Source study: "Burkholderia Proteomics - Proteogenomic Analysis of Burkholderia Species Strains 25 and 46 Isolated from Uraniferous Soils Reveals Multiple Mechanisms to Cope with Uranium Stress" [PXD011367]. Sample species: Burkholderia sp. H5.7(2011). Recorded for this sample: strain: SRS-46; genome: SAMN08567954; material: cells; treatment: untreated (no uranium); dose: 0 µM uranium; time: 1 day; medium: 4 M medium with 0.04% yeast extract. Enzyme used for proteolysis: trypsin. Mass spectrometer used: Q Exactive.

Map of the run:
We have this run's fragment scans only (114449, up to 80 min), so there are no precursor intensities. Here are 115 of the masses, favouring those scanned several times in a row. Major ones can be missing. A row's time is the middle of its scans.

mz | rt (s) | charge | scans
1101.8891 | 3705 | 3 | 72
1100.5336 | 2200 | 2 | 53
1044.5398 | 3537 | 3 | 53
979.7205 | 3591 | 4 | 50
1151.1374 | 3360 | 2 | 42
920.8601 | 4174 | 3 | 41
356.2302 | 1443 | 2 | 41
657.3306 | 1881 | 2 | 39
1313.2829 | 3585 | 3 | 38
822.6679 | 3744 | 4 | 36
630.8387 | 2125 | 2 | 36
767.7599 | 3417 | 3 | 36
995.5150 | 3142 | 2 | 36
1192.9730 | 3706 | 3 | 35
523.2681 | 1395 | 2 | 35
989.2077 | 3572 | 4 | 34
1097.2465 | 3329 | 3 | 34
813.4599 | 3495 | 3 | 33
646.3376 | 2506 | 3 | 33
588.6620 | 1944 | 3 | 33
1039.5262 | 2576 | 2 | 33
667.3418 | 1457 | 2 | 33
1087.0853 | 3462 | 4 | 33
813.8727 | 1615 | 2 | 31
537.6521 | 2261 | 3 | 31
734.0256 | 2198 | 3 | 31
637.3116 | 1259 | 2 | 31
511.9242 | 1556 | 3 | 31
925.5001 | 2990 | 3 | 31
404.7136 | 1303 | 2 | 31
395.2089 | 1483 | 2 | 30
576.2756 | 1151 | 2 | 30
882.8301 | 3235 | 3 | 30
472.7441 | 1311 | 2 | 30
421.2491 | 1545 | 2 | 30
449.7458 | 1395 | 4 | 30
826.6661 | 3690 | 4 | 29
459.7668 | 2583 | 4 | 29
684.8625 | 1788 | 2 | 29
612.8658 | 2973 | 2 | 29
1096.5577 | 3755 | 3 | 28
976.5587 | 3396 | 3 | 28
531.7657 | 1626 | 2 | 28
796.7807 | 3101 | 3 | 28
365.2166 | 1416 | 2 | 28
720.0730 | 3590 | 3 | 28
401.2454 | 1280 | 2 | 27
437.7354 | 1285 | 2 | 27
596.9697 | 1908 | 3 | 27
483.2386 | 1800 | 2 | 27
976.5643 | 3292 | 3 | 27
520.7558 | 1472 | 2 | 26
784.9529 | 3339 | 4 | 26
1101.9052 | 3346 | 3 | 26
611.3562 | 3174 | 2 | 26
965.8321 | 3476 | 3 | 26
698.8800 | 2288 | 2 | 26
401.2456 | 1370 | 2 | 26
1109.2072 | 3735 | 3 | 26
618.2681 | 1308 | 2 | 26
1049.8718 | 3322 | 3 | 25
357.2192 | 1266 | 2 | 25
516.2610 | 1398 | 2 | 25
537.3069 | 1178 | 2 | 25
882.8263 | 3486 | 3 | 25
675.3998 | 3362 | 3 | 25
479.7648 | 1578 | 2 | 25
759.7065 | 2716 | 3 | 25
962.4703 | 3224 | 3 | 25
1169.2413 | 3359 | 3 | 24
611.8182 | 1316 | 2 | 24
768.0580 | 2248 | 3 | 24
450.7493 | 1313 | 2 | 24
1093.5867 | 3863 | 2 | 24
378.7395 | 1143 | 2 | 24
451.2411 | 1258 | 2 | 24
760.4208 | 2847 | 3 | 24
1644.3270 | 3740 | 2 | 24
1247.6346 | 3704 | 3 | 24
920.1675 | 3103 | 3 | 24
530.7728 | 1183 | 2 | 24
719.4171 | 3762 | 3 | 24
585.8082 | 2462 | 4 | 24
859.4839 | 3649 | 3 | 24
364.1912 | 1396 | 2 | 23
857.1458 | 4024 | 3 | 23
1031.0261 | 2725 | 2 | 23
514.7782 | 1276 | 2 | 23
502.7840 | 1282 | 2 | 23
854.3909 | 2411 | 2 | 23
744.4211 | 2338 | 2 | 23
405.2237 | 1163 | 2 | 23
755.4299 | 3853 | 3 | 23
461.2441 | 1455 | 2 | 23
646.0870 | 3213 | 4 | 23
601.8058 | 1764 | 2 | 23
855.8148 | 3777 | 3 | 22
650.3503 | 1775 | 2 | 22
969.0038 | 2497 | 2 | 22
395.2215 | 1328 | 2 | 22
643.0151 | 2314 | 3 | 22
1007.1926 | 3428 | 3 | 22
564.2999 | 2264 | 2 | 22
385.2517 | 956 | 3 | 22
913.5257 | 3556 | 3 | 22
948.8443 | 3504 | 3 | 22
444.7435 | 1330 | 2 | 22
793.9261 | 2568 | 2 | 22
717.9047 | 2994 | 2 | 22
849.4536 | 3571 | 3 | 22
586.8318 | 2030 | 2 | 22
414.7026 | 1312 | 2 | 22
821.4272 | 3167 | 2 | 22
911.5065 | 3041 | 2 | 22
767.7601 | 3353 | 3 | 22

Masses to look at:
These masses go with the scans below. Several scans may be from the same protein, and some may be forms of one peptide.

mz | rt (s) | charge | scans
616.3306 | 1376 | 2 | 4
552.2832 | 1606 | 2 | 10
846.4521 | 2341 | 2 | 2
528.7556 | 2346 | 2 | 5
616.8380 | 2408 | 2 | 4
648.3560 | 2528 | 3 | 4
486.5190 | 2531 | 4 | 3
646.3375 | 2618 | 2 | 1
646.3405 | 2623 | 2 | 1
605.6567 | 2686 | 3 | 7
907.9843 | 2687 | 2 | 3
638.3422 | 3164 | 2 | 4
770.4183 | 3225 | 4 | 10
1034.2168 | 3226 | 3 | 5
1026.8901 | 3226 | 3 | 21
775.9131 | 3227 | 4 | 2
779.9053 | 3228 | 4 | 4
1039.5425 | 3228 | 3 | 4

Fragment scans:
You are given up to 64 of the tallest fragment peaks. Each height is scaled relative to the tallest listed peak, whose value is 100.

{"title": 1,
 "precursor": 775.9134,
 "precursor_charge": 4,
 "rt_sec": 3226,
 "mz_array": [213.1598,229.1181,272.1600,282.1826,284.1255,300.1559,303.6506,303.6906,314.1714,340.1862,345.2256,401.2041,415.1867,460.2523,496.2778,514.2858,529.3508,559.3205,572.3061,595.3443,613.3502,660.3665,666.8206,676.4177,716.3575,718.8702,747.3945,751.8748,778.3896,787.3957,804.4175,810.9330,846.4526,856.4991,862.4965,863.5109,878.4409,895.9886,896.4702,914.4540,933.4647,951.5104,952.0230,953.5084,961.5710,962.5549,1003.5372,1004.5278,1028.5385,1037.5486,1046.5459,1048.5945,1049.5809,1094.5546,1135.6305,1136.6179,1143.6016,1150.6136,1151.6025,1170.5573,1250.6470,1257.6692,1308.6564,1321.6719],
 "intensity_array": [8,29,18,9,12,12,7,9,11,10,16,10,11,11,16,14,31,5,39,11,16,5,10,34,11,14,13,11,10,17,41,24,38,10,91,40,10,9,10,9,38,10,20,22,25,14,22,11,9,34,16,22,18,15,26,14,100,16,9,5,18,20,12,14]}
Match: none found

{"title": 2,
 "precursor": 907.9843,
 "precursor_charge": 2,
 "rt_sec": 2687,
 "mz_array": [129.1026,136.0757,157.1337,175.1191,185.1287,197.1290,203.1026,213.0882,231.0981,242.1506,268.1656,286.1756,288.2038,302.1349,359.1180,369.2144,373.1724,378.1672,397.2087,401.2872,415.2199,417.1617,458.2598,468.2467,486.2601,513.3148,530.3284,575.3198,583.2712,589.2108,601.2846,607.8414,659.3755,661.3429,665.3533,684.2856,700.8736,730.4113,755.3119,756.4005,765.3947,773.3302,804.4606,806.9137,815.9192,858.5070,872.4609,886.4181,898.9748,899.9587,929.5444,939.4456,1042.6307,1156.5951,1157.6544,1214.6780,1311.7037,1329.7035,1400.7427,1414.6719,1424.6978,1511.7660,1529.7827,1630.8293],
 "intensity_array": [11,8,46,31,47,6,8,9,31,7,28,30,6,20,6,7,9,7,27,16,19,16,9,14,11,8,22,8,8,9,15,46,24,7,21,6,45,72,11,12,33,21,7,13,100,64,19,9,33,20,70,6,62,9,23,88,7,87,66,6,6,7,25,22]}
Match: ALTEADGDLAKAEELLR
Estimated probability: 99%
Source protein: Elongation factor Ts (tsf, A0A0J5WH63, Burkholderia cepacia)
Peak labels:
a2	157.1337
y1	175.1191
b2	185.1287
int. TE-CO	203.1026
int. TE-H2O	213.0882
int. TE	231.0981
b3-H2O	268.1656
b3	286.1756
y2	288.2038
int. TEA	302.1349
int. ADGD	359.1180
b4-H2O	397.2087
y3	401.2872
b4	415.2199
int. TEAD	417.1617
a5	458.2598
b5-H2O	468.2467
b5	486.2601
y4	530.3284
b6-H2O	583.2712
b6	601.2846
y11++	607.8414
y5	659.3755
y12++	665.3533
y13++	700.8736
y6	730.4113
y14++	765.3947
b8	773.3302
y15-H2O++	806.9137
y15++	815.9192
y7	858.5070
y16++	872.4609
b9	886.4181
parent-H2O++	898.9748
y8	929.5444
b10-H2O	939.4456
y9	1042.6307
b12	1156.5951
y10	1157.6544
y11	1214.6780
y12-H2O	1311.7037
y12	1329.7035
y13	1400.7427
b14	1414.6719
y14-H2O	1511.7660
y14	1529.7827
y15	1630.8293

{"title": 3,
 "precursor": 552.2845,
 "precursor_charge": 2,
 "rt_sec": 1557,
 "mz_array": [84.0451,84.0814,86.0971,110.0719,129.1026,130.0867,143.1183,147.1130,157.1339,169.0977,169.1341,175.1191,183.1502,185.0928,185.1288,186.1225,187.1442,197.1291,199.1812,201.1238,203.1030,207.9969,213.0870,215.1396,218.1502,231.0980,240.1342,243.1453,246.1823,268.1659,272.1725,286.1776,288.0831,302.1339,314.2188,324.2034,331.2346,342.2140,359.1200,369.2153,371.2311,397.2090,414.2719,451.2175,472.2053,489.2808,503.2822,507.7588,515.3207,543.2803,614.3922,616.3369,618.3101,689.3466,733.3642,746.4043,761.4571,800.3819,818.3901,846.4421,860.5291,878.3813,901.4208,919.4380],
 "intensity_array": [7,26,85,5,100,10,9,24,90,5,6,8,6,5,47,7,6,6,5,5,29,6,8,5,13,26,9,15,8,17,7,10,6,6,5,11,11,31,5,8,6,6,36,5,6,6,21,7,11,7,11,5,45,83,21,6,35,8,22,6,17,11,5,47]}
Compared with scan 2, the neutral mass is about 711.40 Da lighter. Shared peaks include scan 2's b2 and b3. Moved by the same mass: scan 2's y7 to 147.1130 (y1 here), y8 to 218.1502 (y2 here), y9 to 331.2346 (y3 here), y11 to 503.2822 (y5 here), y12 to 618.3101 (y6 here).
Match: ALTEADGDLAK
Estimated probability: 99%
Source protein: Elongation factor Ts (tsf, A0A0J5WH63, Burkholderia cepacia)
Peak labels:
E-H2O immonium	84.0451
K-NH3 immonium	84.0814
L/I immonium	86.0971
y1-H2O	129.1026
y1-NH3	130.0867
y1	147.1130
a2	157.1339
b2	185.1288
int. LT-CO	187.1442
int. LT-H2O	197.1291
y2-NH3	201.1238
int. TE-CO	203.1030
int. TE-H2O	213.0870
int. LT	215.1396
y2	218.1502
int. TE	231.0980
b3-H2O	268.1659
b3	286.1776
int. DGD	288.0831
int. TEA	302.1339
y3	331.2346
int. ADGD	359.1200
b4-H2O	397.2090
y9-H2O++	451.2175
y5	503.2822
y10-H2O++	507.7588
parent-H2O++	543.2803
y6	618.3101
y7	689.3466
y8-H2O	800.3819
y8	818.3901
y9-H2O	901.4208
y9	919.4380
Likely interfering peptide: GGKVFVTPAVK (2+, m/z 551.84): b3 243.1453, y2 246.1823, b4 342.2140, y4 414.2719, b5 489.2808, y5 515.3207, y6 614.3922, y7 761.4571, y8 860.5291

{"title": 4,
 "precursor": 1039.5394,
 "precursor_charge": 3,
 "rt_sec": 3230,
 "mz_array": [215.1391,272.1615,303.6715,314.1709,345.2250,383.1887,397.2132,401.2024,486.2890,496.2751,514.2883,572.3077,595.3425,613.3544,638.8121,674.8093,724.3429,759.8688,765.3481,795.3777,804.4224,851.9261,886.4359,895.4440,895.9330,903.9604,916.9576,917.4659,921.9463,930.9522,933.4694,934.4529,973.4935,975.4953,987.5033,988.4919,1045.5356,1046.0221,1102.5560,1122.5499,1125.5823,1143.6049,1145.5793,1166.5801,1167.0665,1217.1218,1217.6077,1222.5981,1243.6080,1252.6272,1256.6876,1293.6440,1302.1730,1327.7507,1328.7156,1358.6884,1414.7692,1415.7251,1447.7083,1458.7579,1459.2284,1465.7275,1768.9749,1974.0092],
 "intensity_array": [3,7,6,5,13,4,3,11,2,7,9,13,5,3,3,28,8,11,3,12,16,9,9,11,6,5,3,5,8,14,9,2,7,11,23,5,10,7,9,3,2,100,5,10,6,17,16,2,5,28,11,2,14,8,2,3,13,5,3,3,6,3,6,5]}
Match: TVAELVATQNPADVAALSALPLEGSTVDAVR + a potassium ion in place of a proton (+37.956 Da) (site open)
Estimated probability: 90%
Source protein: Elongation factor Ts (tsf, A0A0J5WH63, Burkholderia cepacia)
Peak labels:
b3	272.1615
int. AEL	314.1709
y3	345.2250
b4-H2O	383.1887
b4	401.2024
b5-H2O	496.2751
b5	514.2883
y11++	572.3077
b6-H2O	595.3425
b6	613.3544
y8	804.4224
y9	933.4694
y20-NH3++	988.4919
y21++	1045.5356
y22++	1102.5560
y11-H2O	1125.5823
y11	1143.6049
y23++	1166.5801
y24++	1217.1218
y25-H2O++	1243.6080
y25++	1252.6272
y12	1256.6876
y26-NH3++	1293.6440
y26++	1302.1730
y27++	1358.6884
y14	1414.7692
b14	1447.7083
y29++	1458.7579
y18	1768.9749
b20	1974.0092

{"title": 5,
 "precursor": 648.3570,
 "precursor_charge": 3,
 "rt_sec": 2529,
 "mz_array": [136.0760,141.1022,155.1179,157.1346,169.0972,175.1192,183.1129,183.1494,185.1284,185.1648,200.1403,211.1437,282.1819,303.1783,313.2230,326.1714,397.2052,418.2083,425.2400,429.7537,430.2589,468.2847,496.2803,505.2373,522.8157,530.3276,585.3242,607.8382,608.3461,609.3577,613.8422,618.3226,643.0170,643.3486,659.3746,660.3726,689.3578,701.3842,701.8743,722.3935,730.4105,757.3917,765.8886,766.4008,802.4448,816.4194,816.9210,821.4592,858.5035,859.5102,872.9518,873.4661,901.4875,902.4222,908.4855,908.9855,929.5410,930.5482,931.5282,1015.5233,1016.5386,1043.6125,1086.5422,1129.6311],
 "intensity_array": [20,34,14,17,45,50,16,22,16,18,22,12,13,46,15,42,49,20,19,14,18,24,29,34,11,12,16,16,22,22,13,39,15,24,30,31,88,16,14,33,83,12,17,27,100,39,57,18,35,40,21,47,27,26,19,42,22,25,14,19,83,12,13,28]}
Against scan 2, the neutral mass is about 128.10 Da heavier. Shared peaks include that scan's y1, y4, y5, y6, y7, y8 and y11++. Shifted by that mass: that scan's b2 to 313.2230 (b3 here).
Match: KALTEADGDLAKAEELLR
Estimated probability: 98%
Source protein: Elongation factor Ts (tsf, A0A0J5WH63, Burkholderia cepacia)
Peak labels:
y1	175.1192
b2-NH3	183.1129
b2	200.1403
b3	313.2230
y7++	429.7537
y4	530.3276
y11++	607.8382
y5	659.3746
y6	730.4105
y7	858.5035
y8	929.5410
y8 iso1	930.5482
Likely interfering peptide: APIDVLALSNGAR (2+, m/z 648.86): b2 169.0972, b3 282.1819, y3 303.1783, b4 397.2052, b6 609.3577

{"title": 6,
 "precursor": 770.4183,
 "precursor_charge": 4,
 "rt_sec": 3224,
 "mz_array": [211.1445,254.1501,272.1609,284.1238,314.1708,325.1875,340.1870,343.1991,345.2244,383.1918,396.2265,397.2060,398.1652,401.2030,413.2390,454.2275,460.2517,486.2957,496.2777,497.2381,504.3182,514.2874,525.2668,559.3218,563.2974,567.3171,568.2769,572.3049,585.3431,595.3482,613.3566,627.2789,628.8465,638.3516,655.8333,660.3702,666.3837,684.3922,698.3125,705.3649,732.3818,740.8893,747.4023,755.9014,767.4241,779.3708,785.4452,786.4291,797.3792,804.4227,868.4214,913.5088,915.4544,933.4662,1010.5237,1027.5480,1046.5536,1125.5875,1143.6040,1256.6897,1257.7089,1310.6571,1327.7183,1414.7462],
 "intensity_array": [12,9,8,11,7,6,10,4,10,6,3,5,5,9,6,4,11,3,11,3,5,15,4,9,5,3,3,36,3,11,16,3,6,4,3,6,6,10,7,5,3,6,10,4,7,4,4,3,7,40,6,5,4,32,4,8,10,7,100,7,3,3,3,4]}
Compared with scan 4, this peptide measures about 37.95 Da lighter. Shared peaks include scan 4's b6, y3, y8, y9, y11, y11++, y12 and y14.
Match: TVAELVATQNPADVAALSALPLEGSTVDAVR
Estimated probability: 99%
Source protein: Elongation factor Ts (tsf, A0A0J5WH63, Burkholderia cepacia)
Peak labels:
int. LP	211.1445
b3-H2O	254.1501
b3	272.1609
int. PAD	284.1238
int. AEL	314.1708
int. PLE	340.1870
int. AALS	343.1991
y3	345.2244
b4-H2O	383.1918
int. PLEG	397.2060
int. NPAD	398.1652
b4	401.2030
int. VAEL	413.2390
int. PADVA	454.2275
y4	460.2517
a5	486.2957
b5-H2O	496.2777
b5	514.2874
int. PADVAA	525.2668
y5	559.3218
y11-H2O++	563.2974
y11++	572.3049
b6-H2O	595.3482
b6	613.3566
y12++	628.8465
y6	660.3702
b7-H2O	666.3837
b7	684.3922
y7	747.4023
y15-NH3++	755.9014
b8-H2O	767.4241
b8	785.4452
y8	804.4227
b9	913.5088
y9-H2O	915.4544
y9	933.4662
b10-NH3	1010.5237
b10	1027.5480
y10	1046.5536
y11-H2O	1125.5875
y11	1143.6040
y12	1256.6897
b13	1310.6571
y13	1327.7183
y14	1414.7462

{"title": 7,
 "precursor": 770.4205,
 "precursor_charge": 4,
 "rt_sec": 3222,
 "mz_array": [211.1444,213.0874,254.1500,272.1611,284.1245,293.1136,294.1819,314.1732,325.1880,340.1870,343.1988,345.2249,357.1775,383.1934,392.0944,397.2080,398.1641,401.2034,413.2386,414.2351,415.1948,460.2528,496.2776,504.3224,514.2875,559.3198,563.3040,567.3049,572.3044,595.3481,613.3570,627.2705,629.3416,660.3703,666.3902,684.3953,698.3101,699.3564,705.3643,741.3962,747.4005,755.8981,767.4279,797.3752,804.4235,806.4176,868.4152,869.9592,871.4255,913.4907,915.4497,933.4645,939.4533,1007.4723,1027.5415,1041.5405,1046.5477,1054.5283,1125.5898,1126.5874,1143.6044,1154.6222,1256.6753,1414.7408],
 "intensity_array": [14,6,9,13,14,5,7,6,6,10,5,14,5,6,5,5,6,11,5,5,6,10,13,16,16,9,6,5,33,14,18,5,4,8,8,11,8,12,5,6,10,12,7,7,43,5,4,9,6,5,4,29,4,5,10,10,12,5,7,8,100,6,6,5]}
The same precursor as scan 6 and at about the same time. Shared peaks include scan 6's y6, y7, y8, y9, y10, y11, y11++ and y12.
Match: TVAELVATQNPADVAALSALPLEGSTVDAVR
Estimated probability: 98%
Source protein: Elongation factor Ts (tsf, A0A0J5WH63, Burkholderia cepacia)
Peak labels:
int. LP	211.1444
b3-H2O	254.1500
b3	272.1611
int. PAD	284.1245
int. AEL	314.1732
int. PLE	340.1870
int. AALS	343.1988
y3	345.2249
int. ADVA	357.1775
b4-H2O	383.1934
int. PLEG	397.2080
int. NPAD	398.1641
b4	401.2034
int. VAEL	413.2386
int. ATQN	415.1948
y4	460.2528
b5-H2O	496.2776
b5	514.2875
y5	559.3198
y11-H2O++	563.3040
y11++	572.3044
b6-H2O	595.3481
b6	613.3570
y6	660.3703
b7	684.3953
y7	747.4005
b8-H2O	767.4279
y8	804.4235
y9-H2O	915.4497
y9	933.4645
b10	1027.5415
y10	1046.5477
y11-H2O	1125.5898
y11-H2O iso1	1126.5874
y11	1143.6044
y12	1256.6753

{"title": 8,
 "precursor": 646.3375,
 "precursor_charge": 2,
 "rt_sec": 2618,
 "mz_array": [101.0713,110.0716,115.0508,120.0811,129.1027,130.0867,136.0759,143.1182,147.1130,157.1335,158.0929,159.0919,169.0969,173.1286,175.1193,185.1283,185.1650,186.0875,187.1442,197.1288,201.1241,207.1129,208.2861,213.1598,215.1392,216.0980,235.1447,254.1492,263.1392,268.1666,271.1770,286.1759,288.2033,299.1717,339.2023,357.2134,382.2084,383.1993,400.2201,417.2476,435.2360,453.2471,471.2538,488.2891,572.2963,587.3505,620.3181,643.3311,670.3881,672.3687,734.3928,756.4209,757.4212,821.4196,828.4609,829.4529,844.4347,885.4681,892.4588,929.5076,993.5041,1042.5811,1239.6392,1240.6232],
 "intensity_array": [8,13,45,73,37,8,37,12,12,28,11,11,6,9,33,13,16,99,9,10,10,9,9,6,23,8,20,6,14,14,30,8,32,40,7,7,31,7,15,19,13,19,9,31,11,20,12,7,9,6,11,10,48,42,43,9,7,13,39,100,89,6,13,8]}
Match: (+43.01)-AAITASM(+15.99)VAELR
Estimated probability: 90%
Source protein: Elongation factor Ts (tsf, A0A0J5WH63, Burkholderia cepacia)
Peak labels:
b1	115.0508
int. AI-CO	157.1335
a2	158.0929
y1	175.1193
int. AI	185.1283
b2	186.0875
int. IT-CO	187.1442
int. IT-H2O	197.1288
int. IT	215.1392
int. AIT-H2O	268.1666
a3	271.1770
int. AIT	286.1759
y2	288.2033
b3	299.1717
int. AITA	357.2134
b4-H2O	382.2084
b4	400.2201
y3	417.2476
b5-H2O	453.2471
b5	471.2538
y4	488.2891
y5	587.3505
y6-CH4SO	670.3881
y6	734.3928
y7-CH4SO	757.4212
y7	821.4196
y8-CH4SO	828.4609
y8	892.4588
y9-CH4SO	929.5076
y9	993.5041

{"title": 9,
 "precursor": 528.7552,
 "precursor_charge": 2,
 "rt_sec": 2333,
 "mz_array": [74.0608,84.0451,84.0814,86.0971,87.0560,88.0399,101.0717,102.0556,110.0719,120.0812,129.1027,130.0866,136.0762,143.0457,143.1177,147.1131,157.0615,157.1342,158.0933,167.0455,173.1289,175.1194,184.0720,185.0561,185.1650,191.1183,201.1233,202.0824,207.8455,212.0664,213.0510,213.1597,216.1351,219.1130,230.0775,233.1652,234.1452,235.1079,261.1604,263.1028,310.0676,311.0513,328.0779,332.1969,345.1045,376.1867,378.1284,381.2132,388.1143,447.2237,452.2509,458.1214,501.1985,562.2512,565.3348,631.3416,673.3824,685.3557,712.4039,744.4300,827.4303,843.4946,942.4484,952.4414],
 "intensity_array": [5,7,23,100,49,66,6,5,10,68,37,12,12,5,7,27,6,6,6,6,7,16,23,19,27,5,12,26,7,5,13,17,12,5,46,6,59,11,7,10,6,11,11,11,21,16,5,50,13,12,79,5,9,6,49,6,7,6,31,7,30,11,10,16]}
Match: NDDFLAFSK
Estimated probability: 99%
Source protein: Elongation factor Ts (tsf, A0A0J5WH63, Burkholderia cepacia)
Peak labels:
K-NH3 immonium	84.0814
L/I immonium	86.0971
a1	87.0560
D immonium	88.0399
F immonium	120.0812
y1-H2O	129.1027
y1-NH3	130.0866
y1	147.1131
int. AF-CO	191.1183
a2	202.0824
b2-H2O	212.0664
b2-NH3	213.0510
y2-H2O	216.1351
int. AF	219.1130
b2	230.0775
int. FL-CO	233.1652
y2	234.1452
int. FS	235.1079
int. FL	261.1604
int. DF	263.1028
b3-NH3	328.0779
int. FLA	332.1969
b3	345.1045
int. DFL	376.1867
int. DDF	378.1284
y3	381.2132
int. DFLA	447.2237
y4	452.2509
y5	565.3348
y6	712.4039
y7	827.4303

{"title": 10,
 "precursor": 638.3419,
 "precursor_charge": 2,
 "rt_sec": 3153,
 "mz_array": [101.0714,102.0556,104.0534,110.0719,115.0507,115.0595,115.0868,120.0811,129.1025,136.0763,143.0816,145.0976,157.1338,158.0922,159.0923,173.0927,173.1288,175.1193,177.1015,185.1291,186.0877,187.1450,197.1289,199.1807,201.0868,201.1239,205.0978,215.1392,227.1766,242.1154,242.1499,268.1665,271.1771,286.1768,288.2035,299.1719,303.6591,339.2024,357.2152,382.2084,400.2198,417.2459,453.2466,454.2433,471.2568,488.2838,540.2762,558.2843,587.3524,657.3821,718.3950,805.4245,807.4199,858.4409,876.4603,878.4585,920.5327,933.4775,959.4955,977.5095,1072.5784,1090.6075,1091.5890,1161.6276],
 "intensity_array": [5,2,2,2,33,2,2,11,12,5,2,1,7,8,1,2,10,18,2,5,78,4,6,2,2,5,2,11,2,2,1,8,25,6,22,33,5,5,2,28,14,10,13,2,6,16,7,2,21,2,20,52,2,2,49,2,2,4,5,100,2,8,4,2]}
Relative to scan 8, this peptide measures about 15.99 Da lighter. The peaks in common include that scan's b3, b4, b5, y1, y2, y3, y4 and y5. Shifted by that mass: scan 8's y6 to 718.3950, y7 to 805.4245, y8 to 876.4603, y9 to 977.5095.
Match: (+43.01)-AAITASMVAELR
Estimated probability: 90%
Source protein: Elongation factor Ts (tsf, A0A0J5WH63, Burkholderia cepacia)
Peak labels:
E immonium	102.0556
M immonium	104.0534
b1	115.0507
int. TA-CO	145.0976
int. AI-CO	157.1338
a2	158.0922
int. TA	173.0927
y1	175.1193
int. AI	185.1291
b2	186.0877
int. IT-CO	187.1450
int. IT-H2O	197.1289
int. AE	201.0868
int. IT	215.1392
int. AIT-H2O	268.1665
a3	271.1771
int. AIT	286.1768
y2	288.2035
b3	299.1719
int. AITA	357.2152
b4-H2O	382.2084
b4	400.2198
y3	417.2459
b5-H2O	453.2466
b5	471.2568
y4	488.2838
b6-H2O	540.2762
b6	558.2843
y5	587.3524
y6	718.3950
y7	805.4245
y8	876.4603
y9-H2O	959.4955
y9	977.5095
y10-H2O	1072.5784
y11	1161.6276

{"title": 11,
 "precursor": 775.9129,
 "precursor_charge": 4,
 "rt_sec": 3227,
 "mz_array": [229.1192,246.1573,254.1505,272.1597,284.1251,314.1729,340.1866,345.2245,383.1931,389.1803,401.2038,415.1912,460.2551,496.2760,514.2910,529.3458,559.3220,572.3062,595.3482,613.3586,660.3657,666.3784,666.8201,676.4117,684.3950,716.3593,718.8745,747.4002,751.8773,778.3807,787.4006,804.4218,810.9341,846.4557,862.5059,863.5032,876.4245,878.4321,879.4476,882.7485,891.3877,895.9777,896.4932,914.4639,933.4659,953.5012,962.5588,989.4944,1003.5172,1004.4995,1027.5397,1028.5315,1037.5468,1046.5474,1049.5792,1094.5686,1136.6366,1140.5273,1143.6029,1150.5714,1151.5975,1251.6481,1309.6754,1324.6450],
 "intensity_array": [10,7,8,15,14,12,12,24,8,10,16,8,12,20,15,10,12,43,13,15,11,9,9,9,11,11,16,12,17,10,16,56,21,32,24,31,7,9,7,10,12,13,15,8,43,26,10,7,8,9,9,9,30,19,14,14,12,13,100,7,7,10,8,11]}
Match: unidentified

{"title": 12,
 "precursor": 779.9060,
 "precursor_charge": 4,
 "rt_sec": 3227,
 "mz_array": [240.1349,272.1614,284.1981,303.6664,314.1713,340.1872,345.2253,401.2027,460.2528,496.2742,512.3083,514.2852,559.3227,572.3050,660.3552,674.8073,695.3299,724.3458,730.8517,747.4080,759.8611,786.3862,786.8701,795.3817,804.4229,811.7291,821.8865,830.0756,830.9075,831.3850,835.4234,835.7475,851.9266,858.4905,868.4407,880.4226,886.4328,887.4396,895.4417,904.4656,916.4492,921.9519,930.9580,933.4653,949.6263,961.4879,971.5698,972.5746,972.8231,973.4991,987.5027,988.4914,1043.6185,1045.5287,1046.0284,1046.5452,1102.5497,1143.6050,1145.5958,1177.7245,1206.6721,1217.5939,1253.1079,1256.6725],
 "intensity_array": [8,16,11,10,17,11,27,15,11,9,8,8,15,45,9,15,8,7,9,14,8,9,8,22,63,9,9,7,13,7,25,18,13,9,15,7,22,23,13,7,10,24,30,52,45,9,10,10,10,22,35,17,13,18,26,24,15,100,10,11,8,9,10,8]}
The same neutral mass as scan 4, at another charge and at about the same time. The peaks in common include scan 4's y3, y8, y9, y11, y11++, y12, y21++ and y22++.
Match: TVAELVATQNPADVAALSALPLEGSTVDAVR with a potassium ion in place of a proton (+37.956 Da) (unlocalised)
Estimated probability: 90%
Source protein: Elongation factor Ts (tsf, A0A0J5WH63, Burkholderia cepacia)
Peak labels:
b3	272.1614
int. LVA	284.1981
int. AEL	314.1713
int. PLE	340.1872
y3	345.2253
b4	401.2027
y4	460.2528
b5-H2O	496.2742
b5	514.2852
y5	559.3227
y11++	572.3050
y7	747.4080
y8	804.4229
y9-NH3	916.4492
y9	933.4653
y19++	961.4879
y20-NH3++	988.4914
y21++	1045.5287
y21++ iso1	1046.0284
y10	1046.5452
y22++	1102.5497
y11	1143.6050
y12	1256.6725

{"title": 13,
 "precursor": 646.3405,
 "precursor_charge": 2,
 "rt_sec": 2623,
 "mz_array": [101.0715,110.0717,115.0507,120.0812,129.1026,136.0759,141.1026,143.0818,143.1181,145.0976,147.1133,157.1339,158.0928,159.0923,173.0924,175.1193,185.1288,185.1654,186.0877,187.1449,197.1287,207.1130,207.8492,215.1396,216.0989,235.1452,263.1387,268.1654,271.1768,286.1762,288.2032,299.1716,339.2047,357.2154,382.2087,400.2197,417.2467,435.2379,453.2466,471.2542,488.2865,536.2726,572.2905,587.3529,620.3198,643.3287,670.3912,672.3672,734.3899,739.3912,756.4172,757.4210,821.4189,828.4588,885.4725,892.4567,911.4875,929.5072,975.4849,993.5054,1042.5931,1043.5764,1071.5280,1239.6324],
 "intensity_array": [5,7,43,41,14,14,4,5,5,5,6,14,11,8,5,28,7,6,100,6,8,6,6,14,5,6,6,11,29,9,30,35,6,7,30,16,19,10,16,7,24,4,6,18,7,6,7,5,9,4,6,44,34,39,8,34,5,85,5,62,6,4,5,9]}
The same precursor as scan 8 and at about the same time. Recurring here: that scan's y2, y3, y4, y5, y6, y7, y8 and y9.
Match: (+43.01)-AAITASM(+15.99)VAELR
Estimated probability: 90%
Source protein: Elongation factor Ts (tsf, A0A0J5WH63, Burkholderia cepacia)
Peak labels:
b1	115.0507
int. TA-CO	145.0976
int. AI-CO	157.1339
a2	158.0928
int. TA	173.0924
y1	175.1193
int. AI	185.1288
b2	186.0877
int. IT-CO	187.1449
int. IT-H2O	197.1287
int. IT	215.1396
int. AIT-H2O	268.1654
a3	271.1768
int. AIT	286.1762
y2	288.2032
b3	299.1716
int. AITA	357.2154
b4-H2O	382.2087
b4	400.2197
y3	417.2467
b5-H2O	453.2466
b5	471.2542
y4	488.2865
y5	587.3529
y6-CH4SO	670.3912
y6	734.3899
y7-CH4SO	757.4210
y7	821.4189
y8-CH4SO	828.4588
y8	892.4567
y9-CH4SO	929.5072
y9	993.5054
y10-CH4SO	1042.5931

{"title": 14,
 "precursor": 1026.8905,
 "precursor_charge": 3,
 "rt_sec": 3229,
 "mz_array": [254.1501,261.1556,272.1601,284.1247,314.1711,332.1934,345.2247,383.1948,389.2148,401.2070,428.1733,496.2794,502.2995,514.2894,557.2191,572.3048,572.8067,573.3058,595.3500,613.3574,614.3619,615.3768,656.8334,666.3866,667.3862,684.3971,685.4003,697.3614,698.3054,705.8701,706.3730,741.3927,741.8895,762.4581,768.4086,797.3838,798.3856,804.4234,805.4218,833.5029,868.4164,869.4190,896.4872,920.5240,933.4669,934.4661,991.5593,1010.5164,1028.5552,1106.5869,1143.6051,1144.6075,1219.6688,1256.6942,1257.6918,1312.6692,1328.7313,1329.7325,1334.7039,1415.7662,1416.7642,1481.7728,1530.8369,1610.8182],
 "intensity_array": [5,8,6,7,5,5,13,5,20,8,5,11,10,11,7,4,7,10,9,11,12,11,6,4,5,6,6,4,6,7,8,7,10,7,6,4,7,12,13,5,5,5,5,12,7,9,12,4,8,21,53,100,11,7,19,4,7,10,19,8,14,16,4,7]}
Same neutral mass as scan 7, in a different charge state and at about the same time. The peaks in common include that scan's b6, b7, y3, y8, y9, y11, y11++ and y12.
Match: TVAELVATQNPADVAALSALPLEGSTVDAVR
Estimated probability: 75%
Other possibilities: TVAELVATQNPADVAALSALPLDGTTVDAVR (prob. 10%)
Source protein: Elongation factor Ts (tsf, A0A0J5WH63, Burkholderia cepacia), if the peptide is right
Peak labels under the best match:
b3-H2O	254.1501
b3	272.1601
int. PAD	284.1247
int. AEL	314.1711
y3	345.2247
b4-H2O	383.1948
b4	401.2070
b5-H2O	496.2794
b5	514.2894
y11++	572.3048
b6-H2O	595.3500
b6	613.3574
b7-H2O	666.3866
b7	684.3971
y8	804.4234
y8 iso1	805.4218
y9	933.4669
b10-NH3	1010.5164
b11-H2O	1106.5869
y11	1143.6051
y12	1256.6942

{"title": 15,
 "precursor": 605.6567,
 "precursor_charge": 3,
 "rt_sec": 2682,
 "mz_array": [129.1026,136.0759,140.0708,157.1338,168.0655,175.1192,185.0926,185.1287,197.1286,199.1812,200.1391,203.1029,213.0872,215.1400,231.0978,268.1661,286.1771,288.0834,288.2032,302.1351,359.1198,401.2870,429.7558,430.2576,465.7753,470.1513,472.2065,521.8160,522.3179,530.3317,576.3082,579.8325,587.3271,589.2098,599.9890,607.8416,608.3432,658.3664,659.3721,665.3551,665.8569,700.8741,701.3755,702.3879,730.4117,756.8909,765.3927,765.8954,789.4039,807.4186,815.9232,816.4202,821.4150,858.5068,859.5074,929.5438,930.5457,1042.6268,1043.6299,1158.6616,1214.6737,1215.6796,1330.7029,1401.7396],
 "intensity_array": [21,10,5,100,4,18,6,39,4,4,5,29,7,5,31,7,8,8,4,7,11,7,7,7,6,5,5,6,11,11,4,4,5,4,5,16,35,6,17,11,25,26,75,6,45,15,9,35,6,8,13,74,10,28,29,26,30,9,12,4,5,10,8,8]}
The same neutral mass as scan 2, in a different charge state and at about the same time. Recurring here: that scan's y8, y9, y11, y11++, y12++, y13++, y14++ and y15++.
Match: ALTEADGDLAKAEELLR
Estimated probability: 99%
Source protein: Elongation factor Ts (tsf, A0A0J5WH63, Burkholderia cepacia)
Peak labels:
a2	157.1338
y1	175.1192
b2	185.1287
int. LT-H2O	197.1286
int. AK	200.1391
int. TE-CO	203.1029
int. TE-H2O	213.0872
int. LT	215.1400
int. TE	231.0978
b3-H2O	268.1661
b3	286.1771
int. DGD	288.0834
y2	288.2032
int. TEA	302.1351
int. ADGD	359.1198
y3	401.2870
y7++	429.7558
y7++ iso1	430.2576
y9++	521.8160
y4	530.3317
y11++	607.8416
y5	659.3721
y12++	665.3551
y13++	700.8741
y6	730.4117
y14++	765.3927
y15++	815.9232
y7	858.5068
y7 iso1	859.5074
y8	929.5438
y8 iso1	930.5457
y9	1042.6268
y9 iso1	1043.6299
y11	1214.6737

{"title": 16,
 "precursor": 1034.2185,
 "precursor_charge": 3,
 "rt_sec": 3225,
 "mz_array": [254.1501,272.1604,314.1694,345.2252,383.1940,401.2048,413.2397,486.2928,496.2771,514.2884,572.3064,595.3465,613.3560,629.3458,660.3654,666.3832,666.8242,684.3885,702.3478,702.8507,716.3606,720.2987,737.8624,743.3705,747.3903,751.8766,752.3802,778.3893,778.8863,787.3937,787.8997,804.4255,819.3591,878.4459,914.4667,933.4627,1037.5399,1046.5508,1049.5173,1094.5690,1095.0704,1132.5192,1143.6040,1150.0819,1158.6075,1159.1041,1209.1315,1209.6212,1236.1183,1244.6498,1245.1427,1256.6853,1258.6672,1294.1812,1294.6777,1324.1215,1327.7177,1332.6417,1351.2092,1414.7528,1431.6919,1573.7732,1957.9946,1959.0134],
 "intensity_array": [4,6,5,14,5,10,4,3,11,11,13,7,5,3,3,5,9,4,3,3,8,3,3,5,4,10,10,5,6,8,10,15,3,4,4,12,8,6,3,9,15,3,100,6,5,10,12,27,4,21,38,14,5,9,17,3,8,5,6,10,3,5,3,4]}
Relative to scan 7, the neutral mass is about 21.98 Da heavier. The peaks in common include scan 7's y6, y7, y8, y9, y10, y11, y11++ and y12.
Match: TVAELVATQNPADVAALSALPLEGSTVDAVR + a sodium ion in place of a proton (+21.982 Da) (site open)
Estimated probability: 90%
Source protein: Elongation factor Ts (tsf, A0A0J5WH63, Burkholderia cepacia)
Peak labels:
b3-H2O	254.1501
b3	272.1604
int. AEL	314.1694
y3	345.2252
b4-H2O	383.1940
b4	401.2048
int. VAEL	413.2397
a5	486.2928
b5-H2O	496.2771
b5	514.2884
y11++	572.3064
b6-H2O	595.3465
b6	613.3560
y6	660.3654
b7-H2O	666.3832
b7	684.3885
y7	747.3903
y8-NH3	787.3937
y8	804.4255
y9	933.4627
y21++	1037.5399
y10	1046.5508
y22++	1094.5690
y22++ iso1	1095.0704
y11	1143.6040
y23-NH3++	1150.0819
y23++	1158.6075
y23++ iso1	1159.1041
y24++	1209.1315
y25-NH3++	1236.1183
y25++	1244.6498
y25++ iso1	1245.1427
y12	1256.6853
y26++	1294.1812
y26++ iso1	1294.6777
y13	1327.7177
b13	1332.6417
y14	1414.7528
b14	1431.6919
b16	1573.7732
b20	1957.9946
y20-H2O	1959.0134

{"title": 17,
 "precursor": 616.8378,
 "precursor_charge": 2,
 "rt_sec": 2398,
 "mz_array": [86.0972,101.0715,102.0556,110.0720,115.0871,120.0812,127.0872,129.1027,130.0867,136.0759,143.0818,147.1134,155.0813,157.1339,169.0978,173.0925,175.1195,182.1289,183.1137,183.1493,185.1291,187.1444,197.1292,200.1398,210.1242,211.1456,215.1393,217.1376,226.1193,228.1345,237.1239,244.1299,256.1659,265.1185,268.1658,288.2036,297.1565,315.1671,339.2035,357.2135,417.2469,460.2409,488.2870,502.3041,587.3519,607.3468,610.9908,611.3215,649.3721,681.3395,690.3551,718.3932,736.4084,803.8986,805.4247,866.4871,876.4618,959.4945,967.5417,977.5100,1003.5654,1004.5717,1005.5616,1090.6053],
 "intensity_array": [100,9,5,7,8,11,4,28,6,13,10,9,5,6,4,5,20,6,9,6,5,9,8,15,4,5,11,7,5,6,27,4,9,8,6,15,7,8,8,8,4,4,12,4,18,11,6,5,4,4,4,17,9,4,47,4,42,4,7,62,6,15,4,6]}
Compared with scan 10, the neutral mass is about 43.01 Da lighter. The peaks in common include that scan's y2, y3, y4, y5, y6, y7, y8 and y9. Shifted by that mass: scan 10's b2 to 143.0818, b3 to 256.1659, b4 to 357.2135.
Match: AAITASMVAELR
Estimated probability: 99%
Source protein: Elongation factor Ts (tsf, A0A0J5WH63, Burkholderia cepacia)
Peak labels:
L/I immonium	86.0972
E immonium	102.0556
a2	115.0871
b2	143.0818
int. TA-H2O	155.0813
int. AI-CO	157.1339
int. TA	173.0925
y1	175.1195
int. AI	185.1291
int. IT-CO	187.1444
int. IT-H2O	197.1292
int. IT	215.1393
b3	256.1659
y2	288.2036
b4-H2O	339.2035
b4	357.2135
y3	417.2469
y4	488.2870
y5	587.3519
y6	718.3932
y7	805.4247
y8	876.4618
y9-H2O	959.4945
y9	977.5100

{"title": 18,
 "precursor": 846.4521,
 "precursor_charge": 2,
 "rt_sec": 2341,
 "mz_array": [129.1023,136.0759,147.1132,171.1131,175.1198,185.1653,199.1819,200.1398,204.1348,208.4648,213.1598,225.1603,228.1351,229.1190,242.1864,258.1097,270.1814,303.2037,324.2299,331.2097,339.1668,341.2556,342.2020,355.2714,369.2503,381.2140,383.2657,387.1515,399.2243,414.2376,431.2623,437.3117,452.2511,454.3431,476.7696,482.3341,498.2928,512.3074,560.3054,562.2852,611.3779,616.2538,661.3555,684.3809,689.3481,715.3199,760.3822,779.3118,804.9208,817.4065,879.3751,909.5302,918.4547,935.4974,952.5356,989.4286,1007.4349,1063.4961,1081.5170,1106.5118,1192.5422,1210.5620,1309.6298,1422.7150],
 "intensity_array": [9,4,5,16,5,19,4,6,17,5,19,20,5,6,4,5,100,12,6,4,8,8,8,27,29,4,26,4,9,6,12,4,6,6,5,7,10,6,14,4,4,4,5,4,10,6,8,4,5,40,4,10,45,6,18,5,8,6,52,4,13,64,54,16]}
Match: IGVIVEYTGAEEQVGK
Estimated probability: 99%
Source protein: a variant or close relative of Elongation factor Ts (tsf, A0A0J5WH63, Burkholderia cepacia)
Peak labels:
y1-H2O	129.1023
Y immonium	136.0759
y1	147.1132
b2	171.1131
int. VI-CO	185.1653
int. QV-CO	200.1398
y2	204.1348
int. VI	213.1598
int. QV	228.1351
int. VE	229.1190
a3	242.1864
int. EQ	258.1097
b3	270.1814
y3	303.2037
int. IVE	342.2020
a4	355.2714
int. GVIV	369.2503
b4	383.2657
int. EEQ	387.1515
y4-NH3	414.2376
y4	431.2623
a5	454.3431
b5	482.3341
y5	560.3054
b6	611.3779
y6	689.3481
y7	760.3822
y8	817.4065
y9	918.4547
y10	1081.5170
y11-H2O	1192.5422
y11	1210.5620
y12	1309.6298
y13	1422.7150

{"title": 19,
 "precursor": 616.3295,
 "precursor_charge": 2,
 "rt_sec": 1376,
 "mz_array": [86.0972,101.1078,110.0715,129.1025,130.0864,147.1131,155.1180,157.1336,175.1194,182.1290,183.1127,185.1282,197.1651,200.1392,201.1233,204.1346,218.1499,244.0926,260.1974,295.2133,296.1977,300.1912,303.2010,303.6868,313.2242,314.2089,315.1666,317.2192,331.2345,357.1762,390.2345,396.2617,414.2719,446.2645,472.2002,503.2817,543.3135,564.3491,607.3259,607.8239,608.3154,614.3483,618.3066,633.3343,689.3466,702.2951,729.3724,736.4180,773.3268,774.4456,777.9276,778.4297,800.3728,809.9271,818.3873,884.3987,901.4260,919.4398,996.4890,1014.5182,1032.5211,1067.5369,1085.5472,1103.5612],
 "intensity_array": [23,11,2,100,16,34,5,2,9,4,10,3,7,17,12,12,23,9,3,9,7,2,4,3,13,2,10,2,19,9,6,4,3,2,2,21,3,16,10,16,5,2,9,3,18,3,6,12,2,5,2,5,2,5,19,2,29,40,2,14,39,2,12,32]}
Compared with scan 3, this peptide measures about 128.09 Da heavier. The peaks in common include that scan's y1, y2, y3, y5, y6, y7, y8 and y9. Moved by the same mass: that scan's b2 to 313.2242 (b3 here), b3 to 414.2719 (b4 here).
Match: KALTEADGDLAK
Estimated probability: 99%
Source protein: Elongation factor Ts (tsf, A0A0J5WH63, Burkholderia cepacia)
Peak labels:
L/I immonium	86.0972
a1	101.1078
y1-H2O	129.1025
y1-NH3	130.0864
y1	147.1131
int. AL-CO	157.1336
b2-H2O	182.1290
b2-NH3	183.1127
int. AL	185.1282
b2	200.1392
y2-NH3	201.1233
y2	218.1499
int. ADG	244.0926
b3-H2O	295.2133
b3-NH3	296.1977
b3	313.2242
y3-NH3	314.2089
y3	331.2345
int. GDLA	357.1762
b4-H2O	396.2617
b4	414.2719
y4	446.2645
y5	503.2817
b5	543.3135
parent-H2O++	607.3259
parent-NH3++	607.8239
b6	614.3483
y6	618.3066
y7	689.3466
b7	729.3724
y8-H2O	800.3728
y8	818.3873
b9-NH3	884.3987
b9	901.4260
y9	919.4398
b10-H2O	996.4890
b10	1014.5182
y10	1032.5211
b11-H2O	1067.5369
b11	1085.5472
y11	1103.5612

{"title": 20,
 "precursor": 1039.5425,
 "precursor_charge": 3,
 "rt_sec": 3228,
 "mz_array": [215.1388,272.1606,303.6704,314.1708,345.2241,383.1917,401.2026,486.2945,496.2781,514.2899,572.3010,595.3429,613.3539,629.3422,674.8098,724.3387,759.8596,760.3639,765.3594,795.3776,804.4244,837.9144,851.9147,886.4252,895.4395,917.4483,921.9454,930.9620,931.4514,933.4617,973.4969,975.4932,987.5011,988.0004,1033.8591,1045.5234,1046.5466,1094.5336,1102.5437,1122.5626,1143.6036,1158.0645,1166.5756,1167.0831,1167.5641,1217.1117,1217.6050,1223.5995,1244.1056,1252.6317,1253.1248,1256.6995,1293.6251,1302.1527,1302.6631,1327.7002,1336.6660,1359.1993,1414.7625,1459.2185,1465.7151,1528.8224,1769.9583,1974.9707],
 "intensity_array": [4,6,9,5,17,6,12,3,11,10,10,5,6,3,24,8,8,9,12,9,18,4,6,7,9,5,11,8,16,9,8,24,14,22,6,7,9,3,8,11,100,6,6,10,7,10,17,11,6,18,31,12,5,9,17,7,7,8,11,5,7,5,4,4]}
The same precursor as scan 4 and at about the same time. Recurring here: scan 4's y12, y14, y21++, y22++, y23++, y24++, y25++ and y26++.
Match: TVAELVATQNPADVAALSALPLEGSTVDAVR and a potassium ion in place of a proton (+37.956 Da), position not fixed by the fragments
Estimated probability: 90%
Source protein: Elongation factor Ts (tsf, A0A0J5WH63, Burkholderia cepacia)
Peak labels:
b3	272.1606
int. AEL	314.1708
y3	345.2241
b4-H2O	383.1917
b4	401.2026
a5	486.2945
b5-H2O	496.2781
b5	514.2899
y11++	572.3010
b6-H2O	595.3429
b6	613.3539
y8	804.4244
y9	933.4617
y20-H2O++	988.0004
parent-NH3+++	1033.8591
y21++	1045.5234
y10	1046.5466
y22++	1102.5437
y11	1143.6036
y23-NH3++	1158.0645
y23++	1166.5756
y23++ iso1	1167.0831
y24++	1217.1117
y24++ iso1	1217.6050
y25-NH3++	1244.1056
y25++	1252.6317
y25++ iso1	1253.1248
y12	1256.6995
y26-NH3++	1293.6251
y26++	1302.1527
y26++ iso1	1302.6631
y13	1327.7002
y14	1414.7625
y20-H2O	1974.9707

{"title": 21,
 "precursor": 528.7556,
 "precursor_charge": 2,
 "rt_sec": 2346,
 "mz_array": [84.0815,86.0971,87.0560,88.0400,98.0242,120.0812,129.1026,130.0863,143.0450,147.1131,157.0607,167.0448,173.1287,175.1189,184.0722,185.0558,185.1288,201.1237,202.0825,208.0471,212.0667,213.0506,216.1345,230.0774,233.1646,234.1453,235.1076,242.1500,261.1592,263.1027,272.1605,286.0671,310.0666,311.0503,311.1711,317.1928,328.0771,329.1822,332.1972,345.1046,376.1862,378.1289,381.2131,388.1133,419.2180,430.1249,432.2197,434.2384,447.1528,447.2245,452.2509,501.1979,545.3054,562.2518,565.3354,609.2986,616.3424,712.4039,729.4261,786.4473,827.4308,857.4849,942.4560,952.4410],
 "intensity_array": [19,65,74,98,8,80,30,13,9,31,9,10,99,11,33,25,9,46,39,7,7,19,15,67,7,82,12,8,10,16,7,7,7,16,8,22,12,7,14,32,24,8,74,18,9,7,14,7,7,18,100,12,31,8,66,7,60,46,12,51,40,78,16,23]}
Same precursor as scan 9 and at about the same time. Recurring here: scan 9's b3, y1, y2, y3, y4, y5, y6 and y7.
Match: NDDFLAFSK
Estimated probability: 99%
Source protein: Elongation factor Ts (tsf, A0A0J5WH63, Burkholderia cepacia)
Peak labels:
K-NH3 immonium	84.0815
L/I immonium	86.0971
a1	87.0560
D immonium	88.0400
F immonium	120.0812
y1-H2O	129.1026
y1-NH3	130.0863
y1	147.1131
int. LA	185.1288
a2	202.0825
b2-H2O	212.0667
b2-NH3	213.0506
y2-H2O	216.1345
b2	230.0774
int. FL-CO	233.1646
y2	234.1453
int. FS	235.1076
int. FL	261.1592
int. DF	263.1027
b3-NH3	328.0771
int. FLA	332.1972
b3	345.1046
int. DFL	376.1862
int. DDF	378.1289
y3	381.2131
y4-H2O	434.2384
int. DFLA	447.2245
y4	452.2509
y5	565.3354
y6	712.4039
y7	827.4308
y8	942.4560

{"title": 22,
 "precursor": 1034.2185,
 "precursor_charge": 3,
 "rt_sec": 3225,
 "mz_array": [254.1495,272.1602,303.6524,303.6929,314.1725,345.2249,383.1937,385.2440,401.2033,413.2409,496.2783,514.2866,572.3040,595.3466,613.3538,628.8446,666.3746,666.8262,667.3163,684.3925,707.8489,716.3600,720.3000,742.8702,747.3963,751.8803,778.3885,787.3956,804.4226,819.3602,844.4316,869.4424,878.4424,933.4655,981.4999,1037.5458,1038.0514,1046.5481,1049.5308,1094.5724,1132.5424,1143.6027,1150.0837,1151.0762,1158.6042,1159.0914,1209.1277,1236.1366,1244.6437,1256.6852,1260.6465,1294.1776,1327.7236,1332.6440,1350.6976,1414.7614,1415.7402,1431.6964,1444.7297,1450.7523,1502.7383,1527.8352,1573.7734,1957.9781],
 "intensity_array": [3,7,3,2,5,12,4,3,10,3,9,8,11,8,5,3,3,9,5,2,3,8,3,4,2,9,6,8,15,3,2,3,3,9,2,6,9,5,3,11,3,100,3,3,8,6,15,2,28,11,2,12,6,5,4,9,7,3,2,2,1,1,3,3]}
Same precursor as scan 16 and at about the same time. Recurring here: scan 16's y13, y14, y21++, y22++, y23++, y24++, y25++ and y26++.
Match: TVAELVATQNPADVAALSALPLEGSTVDAVR, carrying a sodium ion in place of a proton (+21.982 Da) at an undetermined site
Estimated probability: 90%
Source protein: Elongation factor Ts (tsf, A0A0J5WH63, Burkholderia cepacia)
Peak labels:
b3-H2O	254.1495
b3	272.1602
int. AEL	314.1725
y3	345.2249
b4-H2O	383.1937
int. LVAT	385.2440
b4	401.2033
int. VAEL	413.2409
b5-H2O	496.2783
b5	514.2866
y11++	572.3040
b6-H2O	595.3466
b6	613.3538
y12++	628.8446
b7-H2O	666.3746
b7	684.3925
y7	747.3963
y8-NH3	787.3956
y8	804.4226
y9	933.4655
y21++	1037.5458
y21++ iso1	1038.0514
y10	1046.5481
y22++	1094.5724
y11	1143.6027
y23-NH3++	1150.0837
y23++	1158.6042
y24++	1209.1277
y25-NH3++	1236.1366
y25++	1244.6437
y12	1256.6852
y26++	1294.1776
y13	1327.7236
b13	1332.6440
y27++	1350.6976
y14	1414.7614
b14	1431.6964
y29++	1450.7523
b15	1502.7383
y15	1527.8352
b16	1573.7734

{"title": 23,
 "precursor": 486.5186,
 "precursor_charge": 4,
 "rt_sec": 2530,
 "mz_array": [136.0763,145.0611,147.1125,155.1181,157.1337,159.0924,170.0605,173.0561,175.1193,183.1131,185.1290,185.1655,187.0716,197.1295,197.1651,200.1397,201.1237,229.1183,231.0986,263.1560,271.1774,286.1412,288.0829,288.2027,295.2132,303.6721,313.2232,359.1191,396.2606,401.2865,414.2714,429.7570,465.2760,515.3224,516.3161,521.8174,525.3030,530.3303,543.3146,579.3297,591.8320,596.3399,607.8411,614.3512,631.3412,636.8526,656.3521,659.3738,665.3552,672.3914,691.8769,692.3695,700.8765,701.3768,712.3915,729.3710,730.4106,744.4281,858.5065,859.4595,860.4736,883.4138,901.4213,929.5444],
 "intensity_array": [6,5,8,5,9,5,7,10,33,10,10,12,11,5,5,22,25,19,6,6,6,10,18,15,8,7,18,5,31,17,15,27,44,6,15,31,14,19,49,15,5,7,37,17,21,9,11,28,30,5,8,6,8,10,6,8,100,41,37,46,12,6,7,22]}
The same neutral mass as scan 5, in a different charge state and at about the same time. Recurring here: that scan's y1, y4, y5, y6, y7, y7++, y8 and y11++.
Match: KALTEADGDLAKAEELLR
Estimated probability: 99%
Source protein: Elongation factor Ts (tsf, A0A0J5WH63, Burkholderia cepacia)
Peak labels:
int. DG-CO	145.0611
int. AL-CO	157.1337
int. DG	173.0561
y1	175.1193
b2-NH3	183.1131
int. AL	185.1290
int. AD	187.0716
b2	200.1397
int. DL-CO	201.1237
int. DL	229.1183
int. TE	231.0986
b5-H2O++	263.1560
y2-NH3	271.1774
int. GDL	286.1412
int. DGD	288.0829
y2	288.2027
b3-H2O	295.2132
b3	313.2232
int. ADGD	359.1191
b4-H2O	396.2606
y3	401.2865
b4	414.2714
y7++	429.7570
y8++	465.2760
a5	515.3224
y9++	521.8174
b5-H2O	525.3030
y4	530.3303
b5	543.3146
y10++	579.3297
b6-H2O	596.3399
y11++	607.8411
b6	614.3512
y12-H2O++	656.3521
y5	659.3738
y12++	665.3552
y13++	700.8765
y13++ iso1	701.3768
y6	730.4106
y7	858.5065
b9-H2O	883.4138
b9	901.4213
y8	929.5444

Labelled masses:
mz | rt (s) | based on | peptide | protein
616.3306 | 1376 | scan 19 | KALTEADGDLAK | tsf
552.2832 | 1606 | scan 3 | ALTEADGDLAK | tsf
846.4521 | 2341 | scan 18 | IGVIVEYTGAEEQVGK | a variant or close relative of tsf
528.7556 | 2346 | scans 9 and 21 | NDDFLAFSK | tsf
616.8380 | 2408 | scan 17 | AAITASMVAELR | tsf
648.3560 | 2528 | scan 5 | KALTEADGDLAKAEELLR | tsf
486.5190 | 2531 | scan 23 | KALTEADGDLAKAEELLR | tsf
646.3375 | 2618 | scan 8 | (+43.01)-AAITASM(+15.99)VAELR | tsf
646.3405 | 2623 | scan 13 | (+43.01)-AAITASM(+15.99)VAELR | tsf
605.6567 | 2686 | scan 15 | ALTEADGDLAKAEELLR | tsf
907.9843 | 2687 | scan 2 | ALTEADGDLAKAEELLR | tsf
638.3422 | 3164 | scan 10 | (+43.01)-AAITASMVAELR | tsf
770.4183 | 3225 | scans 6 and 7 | TVAELVATQNPADVAALSALPLEGSTVDAVR | tsf
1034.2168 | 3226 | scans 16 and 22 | TVAELVATQNPADVAALSALPLEGSTVDAVR with a sodium ion in place of a proton (+21.982 Da); the site is not settled | tsf
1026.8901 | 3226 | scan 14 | TVAELVATQNPADVAALSALPLEGSTVDAVR (uncertain) | tsf, if the peptide is right
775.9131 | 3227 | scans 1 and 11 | unlabelled | -
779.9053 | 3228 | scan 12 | TVAELVATQNPADVAALSALPLEGSTVDAVR with a potassium ion in place of a proton (+37.956 Da); the site is not settled | tsf
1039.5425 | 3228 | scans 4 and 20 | TVAELVATQNPADVAALSALPLEGSTVDAVR with a potassium ion in place of a proton (+37.956 Da) (unlocalised) | tsf

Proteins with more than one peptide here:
- Scans 2, 3, 4, 5, 6, 7, 8, 9, 10, 12, 13, 15, 16, 17, 18, 19, 20, 21, 22 and 23: 8 peptides of Elongation factor Ts (tsf, A0A0J5WH63, Burkholderia cepacia) or of its close relatives. Scan 14 may belong here too.